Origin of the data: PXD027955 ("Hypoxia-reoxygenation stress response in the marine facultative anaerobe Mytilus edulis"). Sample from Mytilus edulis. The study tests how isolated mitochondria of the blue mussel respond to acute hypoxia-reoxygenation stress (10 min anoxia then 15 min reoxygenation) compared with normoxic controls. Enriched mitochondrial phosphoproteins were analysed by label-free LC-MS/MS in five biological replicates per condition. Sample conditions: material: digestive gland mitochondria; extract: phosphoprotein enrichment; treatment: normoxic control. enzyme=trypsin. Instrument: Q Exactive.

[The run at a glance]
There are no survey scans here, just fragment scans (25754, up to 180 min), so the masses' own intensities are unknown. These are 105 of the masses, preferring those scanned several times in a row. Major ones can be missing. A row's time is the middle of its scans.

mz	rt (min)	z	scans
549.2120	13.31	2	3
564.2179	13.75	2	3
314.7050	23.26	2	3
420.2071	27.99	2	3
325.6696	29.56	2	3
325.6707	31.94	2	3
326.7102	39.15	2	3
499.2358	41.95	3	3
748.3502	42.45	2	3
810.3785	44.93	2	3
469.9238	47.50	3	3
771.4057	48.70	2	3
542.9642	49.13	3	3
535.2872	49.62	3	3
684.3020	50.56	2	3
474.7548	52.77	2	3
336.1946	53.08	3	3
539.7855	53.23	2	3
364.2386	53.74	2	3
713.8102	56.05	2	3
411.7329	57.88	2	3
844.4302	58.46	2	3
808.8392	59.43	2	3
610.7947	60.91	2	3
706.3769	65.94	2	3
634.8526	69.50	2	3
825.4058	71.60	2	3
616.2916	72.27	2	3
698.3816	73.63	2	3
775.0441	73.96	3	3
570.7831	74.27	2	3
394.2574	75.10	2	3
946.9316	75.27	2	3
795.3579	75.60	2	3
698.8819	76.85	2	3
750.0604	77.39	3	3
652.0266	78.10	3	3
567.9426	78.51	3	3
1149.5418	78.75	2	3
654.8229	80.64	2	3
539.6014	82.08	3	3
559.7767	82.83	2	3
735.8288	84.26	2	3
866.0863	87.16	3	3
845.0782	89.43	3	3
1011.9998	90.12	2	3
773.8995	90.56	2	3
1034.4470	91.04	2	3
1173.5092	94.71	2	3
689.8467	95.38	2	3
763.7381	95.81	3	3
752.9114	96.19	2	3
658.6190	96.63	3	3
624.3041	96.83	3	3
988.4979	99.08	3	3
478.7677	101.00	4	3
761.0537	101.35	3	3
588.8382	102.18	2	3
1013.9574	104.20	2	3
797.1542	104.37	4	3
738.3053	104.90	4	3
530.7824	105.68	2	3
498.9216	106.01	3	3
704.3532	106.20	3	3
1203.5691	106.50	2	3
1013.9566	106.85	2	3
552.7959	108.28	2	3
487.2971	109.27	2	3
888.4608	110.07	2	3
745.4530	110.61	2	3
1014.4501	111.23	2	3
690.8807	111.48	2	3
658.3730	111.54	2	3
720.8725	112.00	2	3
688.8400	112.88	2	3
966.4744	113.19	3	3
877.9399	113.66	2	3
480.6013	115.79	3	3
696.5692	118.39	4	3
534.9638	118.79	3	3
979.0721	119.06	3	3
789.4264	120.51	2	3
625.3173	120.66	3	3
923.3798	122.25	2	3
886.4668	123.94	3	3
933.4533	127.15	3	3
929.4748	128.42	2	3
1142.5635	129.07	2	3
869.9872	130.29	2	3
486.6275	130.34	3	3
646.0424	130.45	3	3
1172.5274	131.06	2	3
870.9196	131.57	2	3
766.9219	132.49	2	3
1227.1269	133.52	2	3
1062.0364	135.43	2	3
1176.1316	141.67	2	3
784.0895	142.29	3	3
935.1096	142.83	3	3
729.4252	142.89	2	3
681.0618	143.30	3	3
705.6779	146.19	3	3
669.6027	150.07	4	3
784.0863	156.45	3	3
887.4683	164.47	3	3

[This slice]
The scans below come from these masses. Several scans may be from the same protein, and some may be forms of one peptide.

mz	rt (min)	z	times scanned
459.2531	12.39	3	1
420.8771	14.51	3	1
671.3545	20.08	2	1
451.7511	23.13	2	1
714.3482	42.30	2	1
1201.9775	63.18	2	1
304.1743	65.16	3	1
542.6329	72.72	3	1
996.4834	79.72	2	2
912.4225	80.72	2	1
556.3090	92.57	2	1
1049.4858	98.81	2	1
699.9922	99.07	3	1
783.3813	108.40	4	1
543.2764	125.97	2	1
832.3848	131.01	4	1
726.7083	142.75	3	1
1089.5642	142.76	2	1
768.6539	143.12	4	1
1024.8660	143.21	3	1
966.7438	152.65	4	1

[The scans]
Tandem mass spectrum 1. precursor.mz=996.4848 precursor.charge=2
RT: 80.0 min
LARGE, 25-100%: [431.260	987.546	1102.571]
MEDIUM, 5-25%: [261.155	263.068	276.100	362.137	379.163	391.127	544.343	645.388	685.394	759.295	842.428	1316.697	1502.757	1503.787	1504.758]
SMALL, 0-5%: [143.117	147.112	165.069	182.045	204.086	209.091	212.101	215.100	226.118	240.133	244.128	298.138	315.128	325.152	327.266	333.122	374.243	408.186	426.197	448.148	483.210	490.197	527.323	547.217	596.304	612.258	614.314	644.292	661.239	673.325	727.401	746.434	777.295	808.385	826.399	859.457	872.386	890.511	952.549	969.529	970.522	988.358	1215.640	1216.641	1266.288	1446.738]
Peptide: VDM[Oxidation]QGETIDPGSTTLGINK
Assignment confidence: 99%
Assignments: y1 147.112 | y2 261.155 | y3 374.243 | y4 431.260 | y5 544.343 | y6 645.388 | y7 746.434 | y10 987.546 | y11 1102.571 | y12 1215.640 | y13 1316.697 | y15 1502.757 | b2 215.100 | b3 362.137 | b4 490.197 | b5 547.217 | b7 777.295 | y2-NH3 244.128 | y5-NH3 527.323 | y10-H2O 969.529 | y10-NH3 970.522 | b3-CH4SO 298.138 | b4-CH4SO 426.197 | b6-CH4SO 612.258 | b7-H2O 759.295 | b8-H2O 872.386 | DM[Oxidation] internal 263.068 | M[Oxidation]Q internal 276.100 | QGE internal 315.128 | M[Oxidation]QG internal 333.122 | DM[Oxidation]Q internal 391.127 | DM[Oxidation]QG internal 448.148 | y12 isotope 1216.641

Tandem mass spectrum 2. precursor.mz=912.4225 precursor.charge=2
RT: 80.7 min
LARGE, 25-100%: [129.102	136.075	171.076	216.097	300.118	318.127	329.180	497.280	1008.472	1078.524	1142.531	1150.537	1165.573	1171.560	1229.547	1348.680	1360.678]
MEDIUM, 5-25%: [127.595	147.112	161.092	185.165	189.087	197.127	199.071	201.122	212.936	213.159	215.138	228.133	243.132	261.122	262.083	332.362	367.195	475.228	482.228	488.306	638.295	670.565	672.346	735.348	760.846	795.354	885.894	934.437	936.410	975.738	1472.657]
Peptide: TSELYSPYFAQQNM[Oxidation]K with an M+1 precursor
Assignment confidence: 90%
Assignments: y1 147.112 | y6 735.348 | y9 1142.531 | y10 1229.547 | b2 189.087 | b3 318.127 | y1-H2O 129.102 | y9-CH4SO 1078.524 | b2-H2O 171.076 | b3-H2O 300.118 | a2 161.092 | FAQQ internal 475.228 | Imm-Y 136.075

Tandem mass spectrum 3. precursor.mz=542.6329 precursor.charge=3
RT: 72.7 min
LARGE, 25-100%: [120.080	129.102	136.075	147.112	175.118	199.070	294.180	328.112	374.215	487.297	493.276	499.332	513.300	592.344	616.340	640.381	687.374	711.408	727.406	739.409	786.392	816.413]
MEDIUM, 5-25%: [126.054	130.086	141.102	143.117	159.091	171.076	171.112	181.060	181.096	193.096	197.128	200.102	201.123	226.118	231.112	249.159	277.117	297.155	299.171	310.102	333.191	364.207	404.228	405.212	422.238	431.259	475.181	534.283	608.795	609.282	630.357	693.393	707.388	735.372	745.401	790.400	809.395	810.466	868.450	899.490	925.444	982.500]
Peptide: KAEALPTVEAELAQR
Assignment confidence: 99%
Assignments: y1 175.118 | y3 374.215 | y4 487.297 | y5 616.340 | y6 687.374 | y7 816.413 | b5 513.300 | b7 711.408 | b8 810.466 | b6-H2O 592.344 | b7-H2O 693.393

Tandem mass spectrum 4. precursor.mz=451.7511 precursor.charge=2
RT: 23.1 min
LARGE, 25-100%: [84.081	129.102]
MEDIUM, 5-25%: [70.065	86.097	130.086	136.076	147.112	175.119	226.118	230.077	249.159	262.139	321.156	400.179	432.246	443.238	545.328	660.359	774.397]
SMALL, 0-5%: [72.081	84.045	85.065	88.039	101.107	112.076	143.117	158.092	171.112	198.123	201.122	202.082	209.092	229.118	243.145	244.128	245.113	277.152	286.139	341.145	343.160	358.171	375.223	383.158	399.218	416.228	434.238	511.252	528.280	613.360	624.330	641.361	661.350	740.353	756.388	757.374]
Peptide: KNDLGLDK
Assignment confidence: 99%
Assignments: y1 147.112 | y2 262.139 | y3 375.223 | y4 432.246 | y5 545.328 | y6 660.359 | y7 774.397 | b2 243.145 | b3 358.171 | b5 528.280 | b6 641.361 | b7 756.388 | y1-H2O 129.102 | y1-NH3 130.086 | y2-H2O 244.128 | y2-NH3 245.113 | y7-NH3 757.374 | b2-NH3 226.118 | b3-NH3 341.145 | b5-NH3 511.252 | b6-NH3 624.330 | a1 101.107 | precursor-NH3++ 443.238 | DLG internal 286.139 | NDL internal 343.160 | NDLG internal 400.179 | Imm-K-NH3 84.081 | Imm-L/I 86.097 | Imm-D 88.039

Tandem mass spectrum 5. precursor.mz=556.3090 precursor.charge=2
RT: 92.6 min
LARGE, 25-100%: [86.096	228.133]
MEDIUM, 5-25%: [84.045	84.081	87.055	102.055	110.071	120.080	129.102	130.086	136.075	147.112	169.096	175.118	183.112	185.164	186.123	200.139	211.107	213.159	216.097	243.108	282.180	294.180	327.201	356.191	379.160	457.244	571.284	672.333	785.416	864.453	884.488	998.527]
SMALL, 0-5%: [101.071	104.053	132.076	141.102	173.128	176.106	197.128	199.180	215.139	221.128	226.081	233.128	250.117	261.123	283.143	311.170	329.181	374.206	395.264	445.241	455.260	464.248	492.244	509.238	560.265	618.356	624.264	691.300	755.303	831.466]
Peptide: LNVLTNYFK
Assignment confidence: 99%
Assignments: y1 147.112 | y2 294.180 | y3 457.244 | y4 571.284 | y5 672.333 | y6 785.416 | y7 884.488 | y8 998.527 | b2 228.133 | b3 327.201 | y1-H2O 129.102 | y1-NH3 130.086 | b2-NH3 211.107 | a2 200.139 | LT-H2O internal 197.128 | LT internal 215.139 | TN internal 216.097 | LTN-H2O internal 311.170 | LTN internal 329.181 | TNY internal 379.160 | LTNY internal 492.244 | Imm-K-NH3 84.081 | Imm-L/I 86.096 | Imm-N 87.055 | Imm-F 120.080 | Imm-Y 136.075
Further peaks fit a co-eluting peptide: VINQLLTEMDGM[Oxidation]SAK (3+), giving b2 213.159 | b4 455.260 | y5 509.238 | y6 624.264 | y7 755.303

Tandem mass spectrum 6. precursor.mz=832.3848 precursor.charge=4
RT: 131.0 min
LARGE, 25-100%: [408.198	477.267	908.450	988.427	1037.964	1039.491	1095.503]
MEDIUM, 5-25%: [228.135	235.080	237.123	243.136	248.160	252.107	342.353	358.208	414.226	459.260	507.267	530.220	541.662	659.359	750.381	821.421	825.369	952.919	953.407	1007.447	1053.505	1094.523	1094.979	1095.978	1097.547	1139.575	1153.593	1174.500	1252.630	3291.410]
Peptide: NHGVVTC[Carbamidomethyl]GSTVEEAYHYAVNVMSAC[Carbamidomethyl]LTQTK
Assignment confidence: 90%
Assignments: y2 248.160 | y4 477.267 | y6 750.381 | y7 821.421 | y8 908.450 | y9 1039.491 | b2 252.107 | b4 408.198 | b5 507.267 | b8 825.369 | b17++ 952.919 | b18++ 988.427 | b19++ 1037.964 | b20++ 1094.979 | y3-H2O 358.208 | y4-H2O 459.260 | b2-NH3 235.080

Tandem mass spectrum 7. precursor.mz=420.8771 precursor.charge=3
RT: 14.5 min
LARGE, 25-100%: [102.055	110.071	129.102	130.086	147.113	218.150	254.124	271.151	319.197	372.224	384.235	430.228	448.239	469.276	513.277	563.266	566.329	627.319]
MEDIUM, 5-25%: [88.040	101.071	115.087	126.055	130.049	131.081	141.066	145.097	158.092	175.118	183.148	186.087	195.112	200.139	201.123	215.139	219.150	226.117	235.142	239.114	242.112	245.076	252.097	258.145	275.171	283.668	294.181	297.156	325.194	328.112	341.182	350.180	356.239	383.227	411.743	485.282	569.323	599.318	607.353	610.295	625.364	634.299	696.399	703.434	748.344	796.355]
Peptide: NRLENADETAK
Assignment confidence: 99%
Assignments: y1 147.113 | y2 218.150 | y3 319.197 | y4 448.239 | y5 563.266 | y6 634.299 | y7 748.344 | b2 271.151 | b3 384.235 | b4 513.277 | b5 627.319 | y1-H2O 129.102 | y1-NH3 130.086 | y2-H2O 200.139 | y2-NH3 201.123 | y4-H2O 430.228 | b2-NH3 254.124 | b5-NH3 610.295 | b7-NH3 796.355 | a3 356.239 | a4 485.282 | NA-CO internal 158.092 | NA internal 186.087 | DE internal 245.076 | Imm-D 88.040 | Imm-E 102.055

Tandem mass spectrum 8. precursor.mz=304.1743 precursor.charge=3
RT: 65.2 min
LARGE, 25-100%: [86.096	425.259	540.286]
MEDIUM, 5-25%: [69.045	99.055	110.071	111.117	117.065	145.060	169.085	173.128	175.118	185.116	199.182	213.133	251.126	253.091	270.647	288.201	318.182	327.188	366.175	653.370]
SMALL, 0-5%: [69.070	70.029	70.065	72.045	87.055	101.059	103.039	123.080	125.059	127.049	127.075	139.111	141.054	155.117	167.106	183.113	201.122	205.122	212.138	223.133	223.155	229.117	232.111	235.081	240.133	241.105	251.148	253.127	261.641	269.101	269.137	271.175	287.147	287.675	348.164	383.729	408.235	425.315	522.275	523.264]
Peptide: KEIDHLR
Assignment confidence: 98%
Assignments: y1 175.118 | y2 288.201 | y3 425.259 | y3++ 213.133 | y4 540.286 | y4++ 270.647 | y5 653.370 | y5++ 327.188 | y2-NH3 271.175 | y3-NH3 408.235 | y4-H2O 522.275 | y4-NH3 523.264 | y4-H2O++ 261.641 | y5-H2O++ 318.182 | b2-H2O 240.133 | ID-CO internal 201.122 | HL-CO internal 223.155 | ID internal 229.117 | HL internal 251.148 | DH internal 253.091 | IDH internal 366.175 | Imm-L/I 86.096 | Imm-H 110.071

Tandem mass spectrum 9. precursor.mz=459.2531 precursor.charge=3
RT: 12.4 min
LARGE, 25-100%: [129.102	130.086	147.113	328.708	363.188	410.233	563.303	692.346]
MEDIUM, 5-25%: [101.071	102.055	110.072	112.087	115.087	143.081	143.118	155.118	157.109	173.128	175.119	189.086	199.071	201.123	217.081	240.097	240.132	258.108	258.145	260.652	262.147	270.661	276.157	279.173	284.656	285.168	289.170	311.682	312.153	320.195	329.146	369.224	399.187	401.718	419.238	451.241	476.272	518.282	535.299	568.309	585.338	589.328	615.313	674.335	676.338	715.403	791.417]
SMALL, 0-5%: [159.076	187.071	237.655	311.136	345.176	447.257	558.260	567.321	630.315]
Peptide: KKEQAVESISEK
Assignment confidence: 99%
Assignments: y1 147.113 | y2 276.157 | y3 363.188 | y4 476.272 | y5 563.303 | y6 692.346 | y7 791.417 | b2++ 129.102 | b5 585.338 | y1-NH3 130.086 | y2-H2O 258.145 | y3-H2O 345.176 | y6-H2O 674.335 | b5-H2O 567.321 | b5-NH3 568.309 | b5-NH3++ 284.656 | SI-CO internal 173.128 | ES-CO internal 189.086 | ES-H2O internal 199.071 | SI internal 201.123 | ES internal 217.081 | EQ-H2O internal 240.097 | EQ internal 258.108 | EQA-H2O internal 311.136 | EQA internal 329.146 | Imm-Q 101.071 | Imm-E 102.055

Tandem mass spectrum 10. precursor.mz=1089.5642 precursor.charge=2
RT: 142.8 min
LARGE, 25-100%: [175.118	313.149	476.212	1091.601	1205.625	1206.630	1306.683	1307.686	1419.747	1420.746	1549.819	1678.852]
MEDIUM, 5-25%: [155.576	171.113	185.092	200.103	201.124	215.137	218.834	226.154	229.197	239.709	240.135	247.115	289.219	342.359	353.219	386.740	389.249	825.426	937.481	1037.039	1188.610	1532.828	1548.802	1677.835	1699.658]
Peptide: VASLEEELTNANQELFTLR with an M+1 precursor
Assignment confidence: 99%
Assignments: y1 175.118 | y3 389.249 | y10 1205.625 | y11 1306.683 | y12 1419.747 | y13 1548.802 | y14 1677.835 | b2 171.113 | y10-NH3 1188.610 | b3-H2O 240.135 | b4-H2O 353.219 | y10 isotope 1206.630 | y11 isotope 1307.686 | y12 isotope 1420.746 | y14 isotope 1678.852

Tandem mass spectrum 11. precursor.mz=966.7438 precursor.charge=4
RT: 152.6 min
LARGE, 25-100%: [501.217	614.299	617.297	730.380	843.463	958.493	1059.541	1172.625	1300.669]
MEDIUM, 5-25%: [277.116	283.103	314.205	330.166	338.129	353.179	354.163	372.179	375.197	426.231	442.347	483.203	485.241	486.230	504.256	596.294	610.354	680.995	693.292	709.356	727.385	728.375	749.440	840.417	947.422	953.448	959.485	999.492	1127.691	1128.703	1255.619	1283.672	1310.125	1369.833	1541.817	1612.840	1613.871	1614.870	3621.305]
Peptide: ELEEIINEQISEGNDPTNLIALQQITDLLNQNNK
Assignment confidence: 90%
Assignments: y3 375.197 | y5 617.297 | y6 730.380 | y7 843.463 | y8 958.493 | y9 1059.541 | y10 1172.625 | y11 1300.669 | y13 1541.817 | y14 1612.840 | y23++ 1283.672 | b3 372.179 | b4 501.217 | b5 614.299 | b6 727.385 | y4-H2O 485.241 | y4-NH3 486.230 | b3-H2O 354.163 | b4-H2O 483.203 | b5-H2O 596.294 | b8-NH3 953.448 | ISE internal 330.166 | PTNL internal 426.231 | PTNLIA internal 610.354

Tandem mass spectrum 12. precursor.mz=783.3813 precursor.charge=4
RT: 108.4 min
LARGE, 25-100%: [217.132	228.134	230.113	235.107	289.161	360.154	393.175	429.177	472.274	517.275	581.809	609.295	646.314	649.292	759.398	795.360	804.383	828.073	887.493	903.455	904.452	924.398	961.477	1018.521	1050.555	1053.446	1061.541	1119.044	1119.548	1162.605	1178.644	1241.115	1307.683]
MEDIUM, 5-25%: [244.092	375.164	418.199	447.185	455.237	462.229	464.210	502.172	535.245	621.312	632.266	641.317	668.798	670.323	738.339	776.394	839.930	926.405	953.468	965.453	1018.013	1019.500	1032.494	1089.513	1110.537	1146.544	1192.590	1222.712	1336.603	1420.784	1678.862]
Peptide: TQYAANPFDSINEEEIEKYKIEVENR with an M+1 precursor
Assignment confidence: 99%
Assignments: y2 289.161 | y3 418.199 | y4 517.275 | y5 646.314 | y6 759.398 | y7 887.493 | y8 1050.555 | y9 1178.644 | y10 1307.683 | y11 1420.784 | y13 1678.862 | y13++ 839.930 | y14++ 904.452 | y15++ 961.477 | y15+++ 641.317 | y16++ 1018.013 | y17++ 1061.541 | y18++ 1119.044 | y19++ 1192.590 | y20++ 1241.115 | b2 230.113 | b3 393.175 | b4 464.210 | b5 535.245 | b6 649.292 | y18-NH3++ 1110.537 | b3-H2O 375.164 | b4-NH3 447.185 | b6-NH3 632.266 | IN internal 228.134 | YA internal 235.107 | NE internal 244.092 | PFD internal 360.154 | NEEE internal 502.172 | y16++ isotope 1018.521 | y18++ isotope 1119.548

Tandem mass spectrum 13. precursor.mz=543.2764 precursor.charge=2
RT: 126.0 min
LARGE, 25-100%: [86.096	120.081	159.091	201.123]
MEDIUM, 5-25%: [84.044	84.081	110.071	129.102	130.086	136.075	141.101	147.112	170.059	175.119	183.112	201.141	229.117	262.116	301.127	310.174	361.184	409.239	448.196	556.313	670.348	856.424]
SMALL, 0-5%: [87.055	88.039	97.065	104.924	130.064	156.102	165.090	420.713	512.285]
Peptide: DLWNFVYK with an M+1 precursor
Assignment confidence: 99%
Assignments: y1 147.112 | y2 310.174 | y3 409.239 | y4 556.313 | y5 670.348 | y6 856.424 | b2 229.117 | y1-H2O 129.102 | y1-NH3 130.086 | a1 88.039 | a2 201.123 | NF internal 262.116 | WN internal 301.127 | NFV internal 361.184 | WNF internal 448.196 | Imm-K-NH3 84.081 | Imm-L/I 86.096 | Imm-N 87.055 | Imm-F 120.081 | Imm-Y 136.075 | Imm-W 159.091

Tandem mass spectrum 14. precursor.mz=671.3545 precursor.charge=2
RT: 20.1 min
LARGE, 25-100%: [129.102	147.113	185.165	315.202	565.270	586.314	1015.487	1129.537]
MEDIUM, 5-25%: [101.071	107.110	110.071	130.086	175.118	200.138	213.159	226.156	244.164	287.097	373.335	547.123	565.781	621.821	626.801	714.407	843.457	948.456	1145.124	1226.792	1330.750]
Peptide: VLNGDEKPSSPAK
Assignment confidence: 99%
Assignments: y1 147.113 | y3 315.202 | y6 586.314 | y7 714.407 | y8 843.457 | y10 1015.487 | y11 1129.537 | y11++ 565.270 | y12++ 621.821 | b2 213.159 | y1-H2O 129.102 | y1-NH3 130.086 | y2-H2O 200.138 | a2 185.165 | NGD internal 287.097

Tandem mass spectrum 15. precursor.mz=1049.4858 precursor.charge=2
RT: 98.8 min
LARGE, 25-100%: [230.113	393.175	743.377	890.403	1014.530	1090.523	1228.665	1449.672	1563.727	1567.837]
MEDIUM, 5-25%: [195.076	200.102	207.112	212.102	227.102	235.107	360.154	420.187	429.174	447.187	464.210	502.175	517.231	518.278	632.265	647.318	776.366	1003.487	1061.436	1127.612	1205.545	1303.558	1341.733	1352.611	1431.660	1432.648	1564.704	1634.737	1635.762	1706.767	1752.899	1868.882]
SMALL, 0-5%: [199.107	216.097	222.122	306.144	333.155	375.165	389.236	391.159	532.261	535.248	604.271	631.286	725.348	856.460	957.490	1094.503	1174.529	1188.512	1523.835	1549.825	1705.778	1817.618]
Peptide: TQYAANPFDSINEEEIEK
Assignment confidence: 99%
Assignments: y3 389.236 | y4 518.278 | y5 647.318 | y6 776.366 | y7 890.403 | y8 1003.487 | y9 1090.523 | y10 1205.545 | y11 1352.611 | y12 1449.672 | y12++ 725.348 | y13 1563.727 | y14 1634.737 | y15 1705.778 | b2 230.113 | b3 393.175 | b4 464.210 | b5 535.248 | y10-NH3 1188.512 | y12-H2O 1431.660 | y12-NH3 1432.648 | b2-H2O 212.102 | b3-H2O 375.165 | b4-NH3 447.187 | b5-H2O 517.231 | b6-H2O 631.286 | b6-NH3 632.265 | YA-CO internal 207.112 | YA internal 235.107 | YAA internal 306.144 | PFD internal 360.154 | YAAN internal 420.187 | NEEE internal 502.175

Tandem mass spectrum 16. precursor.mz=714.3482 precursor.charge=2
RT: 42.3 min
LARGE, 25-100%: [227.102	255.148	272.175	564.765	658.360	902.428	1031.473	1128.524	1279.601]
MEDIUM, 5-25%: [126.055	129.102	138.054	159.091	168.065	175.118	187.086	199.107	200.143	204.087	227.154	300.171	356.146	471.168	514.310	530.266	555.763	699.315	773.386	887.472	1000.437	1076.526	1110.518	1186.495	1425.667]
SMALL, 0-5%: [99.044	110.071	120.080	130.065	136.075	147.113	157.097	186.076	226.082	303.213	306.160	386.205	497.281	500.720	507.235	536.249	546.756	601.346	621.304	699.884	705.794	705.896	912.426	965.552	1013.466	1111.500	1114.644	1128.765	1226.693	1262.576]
Peptide: WIPEEDGSPNRK
Assignment confidence: 99%
Assignments: y1 147.113 | y2 303.213 | y4 514.310 | y5 601.346 | y6 658.360 | y7 773.386 | y8 902.428 | y9 1031.473 | y10 1128.524 | y10++ 564.765 | y11++ 621.304 | b2 300.171 | y1-H2O 129.102 | y4-NH3 497.281 | y9-H2O 1013.466 | y9-H2O++ 507.235 | y10-H2O 1110.518 | y10-NH3 1111.500 | y10-H2O++ 555.763 | a2 272.175 | PE-CO internal 199.107 | PE internal 227.102 | PEE internal 356.146 | PEED internal 471.168 | Imm-W 159.091

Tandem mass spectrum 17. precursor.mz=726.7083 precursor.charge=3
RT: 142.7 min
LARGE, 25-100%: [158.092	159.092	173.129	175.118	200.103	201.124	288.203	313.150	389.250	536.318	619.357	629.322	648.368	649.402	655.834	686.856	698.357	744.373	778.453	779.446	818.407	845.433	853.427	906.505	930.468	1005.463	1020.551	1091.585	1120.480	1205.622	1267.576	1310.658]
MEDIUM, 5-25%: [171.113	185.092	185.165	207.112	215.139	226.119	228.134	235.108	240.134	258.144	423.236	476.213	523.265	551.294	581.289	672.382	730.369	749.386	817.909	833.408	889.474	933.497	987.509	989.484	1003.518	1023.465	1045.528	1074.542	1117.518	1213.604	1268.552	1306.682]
Peptide: VASLEEELTNANQELFTLR with an M+1 precursor
Assignment confidence: 99%
Assignments: y1 175.118 | y2 288.203 | y3 389.250 | y4 536.318 | y5 649.402 | y6 778.453 | y7 906.505 | y8 1020.551 | y9 1091.585 | y10 1205.622 | y11 1306.682 | b2 171.113 | b3 258.144 | y1-NH3 158.092 | y7-NH3 889.474 | y8-NH3 1003.518 | b3-H2O 240.134 | b8-H2O 853.427

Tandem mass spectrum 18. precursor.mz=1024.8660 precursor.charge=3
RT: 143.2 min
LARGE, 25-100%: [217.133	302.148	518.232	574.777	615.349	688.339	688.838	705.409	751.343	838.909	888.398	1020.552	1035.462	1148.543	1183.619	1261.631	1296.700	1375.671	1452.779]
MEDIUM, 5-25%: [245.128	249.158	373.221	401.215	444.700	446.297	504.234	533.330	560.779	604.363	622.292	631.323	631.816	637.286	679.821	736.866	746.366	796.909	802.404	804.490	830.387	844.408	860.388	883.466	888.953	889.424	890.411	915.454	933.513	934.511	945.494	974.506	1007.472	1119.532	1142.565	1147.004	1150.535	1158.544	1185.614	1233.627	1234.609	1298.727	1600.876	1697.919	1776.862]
Peptide: INQEHEHFLINPFGVLYSEVTASSLVK with an M+1 precursor
Assignment confidence: 99%
Assignments: y4 446.297 | y5 533.330 | y6 604.363 | y7 705.409 | y8 804.490 | y9 933.513 | y10 1020.552 | y11 1183.619 | y12 1296.700 | y14 1452.779 | b5 622.292 | b6 751.343 | b7 888.398 | b7++ 444.700 | b8 1035.462 | b8++ 518.232 | b9 1148.543 | b9++ 574.777 | b10 1261.631 | b10++ 631.323 | b11 1375.671 | b11++ 688.339 | b12++ 736.866 | b14++ 838.909 | b21++ 1234.609 | b11-NH3++ 679.821 | b14-NH3++ 830.387 | a8 1007.472 | a10 1233.627 | PF-CO internal 217.133 | PF internal 245.128 | PFG internal 302.148 | PFGV internal 401.215 | b11++ isotope 688.838 | y9 isotope 934.511

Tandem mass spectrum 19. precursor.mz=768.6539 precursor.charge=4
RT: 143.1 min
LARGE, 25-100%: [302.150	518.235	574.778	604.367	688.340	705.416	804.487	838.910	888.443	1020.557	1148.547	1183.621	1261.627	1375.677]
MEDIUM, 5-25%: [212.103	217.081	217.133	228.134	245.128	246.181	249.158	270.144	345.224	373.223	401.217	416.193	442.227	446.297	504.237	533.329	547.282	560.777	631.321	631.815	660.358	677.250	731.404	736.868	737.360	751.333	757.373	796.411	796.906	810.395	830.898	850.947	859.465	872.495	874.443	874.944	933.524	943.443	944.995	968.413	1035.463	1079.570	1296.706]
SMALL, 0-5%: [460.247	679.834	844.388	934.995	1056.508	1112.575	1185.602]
Peptide: INQEHEHFLINPFGVLYSEVTASSLVK
Assignment confidence: 99%
Assignments: y2 246.181 | y4 446.297 | y5 533.329 | y6 604.367 | y7 705.416 | y8 804.487 | y9 933.524 | y10 1020.557 | y11 1183.621 | y12 1296.706 | b2 228.134 | b6 751.333 | b8 1035.463 | b8++ 518.235 | b9 1148.547 | b9++ 574.778 | b10 1261.627 | b10++ 631.321 | b11 1375.677 | b11++ 688.340 | b12++ 736.868 | b13++ 810.395 | b14++ 838.910 | b15++ 888.443 | b16++ 944.995 | b11-NH3++ 679.834 | NP internal 212.103 | SE internal 217.081 | PF-CO internal 217.133 | PF internal 245.128 | PFG internal 302.150 | PFGV internal 401.217 | NPFG internal 416.193

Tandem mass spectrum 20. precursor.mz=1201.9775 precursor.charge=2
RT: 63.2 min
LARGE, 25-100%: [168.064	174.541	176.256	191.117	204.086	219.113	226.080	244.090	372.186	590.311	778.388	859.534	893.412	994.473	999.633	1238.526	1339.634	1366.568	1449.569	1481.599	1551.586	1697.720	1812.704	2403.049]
Peptide: AFENEDSEDQDETDSTSIQDK
Assignment confidence: 90%
Assignments: y5 590.311 | y7 778.388 | y8 893.412 | y9 994.473 | y11 1238.526 | y12 1366.568 | y13 1481.599 | y15 1697.720 | y16 1812.704 | b2 219.113 | y3-H2O 372.186 | a2 191.117 | EN-H2O internal 226.080 | EN internal 244.090

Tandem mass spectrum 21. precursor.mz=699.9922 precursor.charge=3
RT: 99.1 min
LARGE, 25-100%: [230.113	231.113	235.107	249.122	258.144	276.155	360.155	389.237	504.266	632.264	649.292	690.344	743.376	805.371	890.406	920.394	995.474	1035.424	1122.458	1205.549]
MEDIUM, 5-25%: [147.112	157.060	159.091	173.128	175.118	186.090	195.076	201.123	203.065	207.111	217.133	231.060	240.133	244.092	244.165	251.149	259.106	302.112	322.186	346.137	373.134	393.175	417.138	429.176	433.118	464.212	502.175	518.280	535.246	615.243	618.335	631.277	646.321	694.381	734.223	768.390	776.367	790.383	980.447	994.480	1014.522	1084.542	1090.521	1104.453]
The same neutral mass as scan 15, at another charge and at about the same time. The peaks in common include that scan's b4, b5, y3, y4, y6, y7, y9 and y10.
Peptide: TQYAANPFDSINEEEIEK
Assignment confidence: 99%
Assignments: y1 147.112 | y2 276.155 | y3 389.237 | y4 518.280 | y6 776.367 | y7 890.406 | y9 1090.521 | y10 1205.549 | b2 230.113 | b3 393.175 | b4 464.212 | b5 535.246 | b6 649.292 | y2-H2O 258.144 | b6-H2O 631.277 | b6-NH3 632.264 | PFD internal 360.155 | NEE internal 373.134 | NEEE internal 502.175

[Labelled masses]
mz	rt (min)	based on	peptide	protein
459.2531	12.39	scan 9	KKEQAVESISEK	Uncharacterized protein (A0A8S3QH57)
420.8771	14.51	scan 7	NRLENADETAK	Uncharacterized protein (A0A8S3QH57)
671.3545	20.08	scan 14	VLNGDEKPSSPAK	ADD (A0A8S3QPR8)
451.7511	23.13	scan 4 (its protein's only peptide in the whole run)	KNDLGLDK	Uncharacterized protein (A0A8S3U9X9) (rests on one peptide)
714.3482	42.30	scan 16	WIPEEDGSPNRK	ADD (A0A8S3QPR8)
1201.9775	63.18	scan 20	AFENEDSEDQDETDSTSIQDK	Uncharacterized protein (A0A8S3QH57)
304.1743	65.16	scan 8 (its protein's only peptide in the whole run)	KEIDHLR	ODAD1 central coiled coil region domain-containing protein (A0A8S3SUI8) (rests on one peptide)
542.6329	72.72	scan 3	KAEALPTVEAELAQR	Liprin-alpha-3,Liprin-alpha-1,Kazrin,Liprin-alpha -2,Liprin-alpha,Liprin-alpha-4 (A0A8S3UUT9)
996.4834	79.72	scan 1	VDM[Oxidation]QGETIDPGSTTLGINK	ADD (A0A8S3QPR8)
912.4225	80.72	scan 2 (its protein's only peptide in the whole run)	TSELYSPYFAQQNM[Oxidation]K with an M+1 precursor	Phosphodiesterase (A0A8S3TX07) (rests on one peptide)
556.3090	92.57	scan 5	LNVLTNYFK	Uncharacterized protein (A0A8S3QH57)
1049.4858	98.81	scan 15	TQYAANPFDSINEEEIEK	ADD (A0A8S3QPR8)
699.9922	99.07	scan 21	TQYAANPFDSINEEEIEK	ADD (A0A8S3QPR8)
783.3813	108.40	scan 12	TQYAANPFDSINEEEIEKYKIEVENR with an M+1 precursor	ADD (A0A8S3QPR8)
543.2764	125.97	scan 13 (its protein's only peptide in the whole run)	DLWNFVYK with an M+1 precursor	TRAPPC6 (A0A8S3QXF9) (rests on one peptide)
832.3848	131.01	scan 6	NHGVVTC[Carbamidomethyl]GSTVEEAYHYAVNVMSAC[Carbamidomethyl]LTQTK	ADD (A0A8S3QPR8)
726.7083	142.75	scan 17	VASLEEELTNANQELFTLR with an M+1 precursor	Liprin-alpha-3,Liprin-alpha-1,Kazrin,Liprin-alpha -2,Liprin-alpha,Liprin-alpha-4 (A0A8S3UUT9)
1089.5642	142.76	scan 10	VASLEEELTNANQELFTLR with an M+1 precursor	Liprin-alpha-3,Liprin-alpha-1,Kazrin,Liprin-alpha -2,Liprin-alpha,Liprin-alpha-4 (A0A8S3UUT9)
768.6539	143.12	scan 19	INQEHEHFLINPFGVLYSEVTASSLVK	ADD (A0A8S3QPR8)
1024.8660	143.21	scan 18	INQEHEHFLINPFGVLYSEVTASSLVK with an M+1 precursor	ADD (A0A8S3QPR8)
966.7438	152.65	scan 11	ELEEIINEQISEGNDPTNLIALQQITDLLNQNNK	ADD (A0A8S3QPR8)

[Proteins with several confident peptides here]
- Scans 1, 6, 11, 12, 14, 15, 16, 18, 19 and 21: 8 peptides of ADD (MEDL_12448, A0A8S3QPR8). These scans cover residues 62-95, 159-204, 287-316, 455-466, 565-590 and 670-682 of its 744 residues.
- Scans 3, 10 and 17: 2 peptides of Liprin-alpha-3,Liprin-alpha-1,Kazrin,Liprin-alpha -2,Liprin-alpha,Liprin-alpha-4 (MEDL_61073, A0A8S3UUT9). These scans cover residues 182-200 and 384-398 of its 1149 residues.
- Scans 5, 7, 9 and 20: 4 peptides of Uncharacterized protein (MEDL_9578, A0A8S3QH57). These scans cover residues 23-34, 124-144, 214-222 and 244-254 of its 501 residues.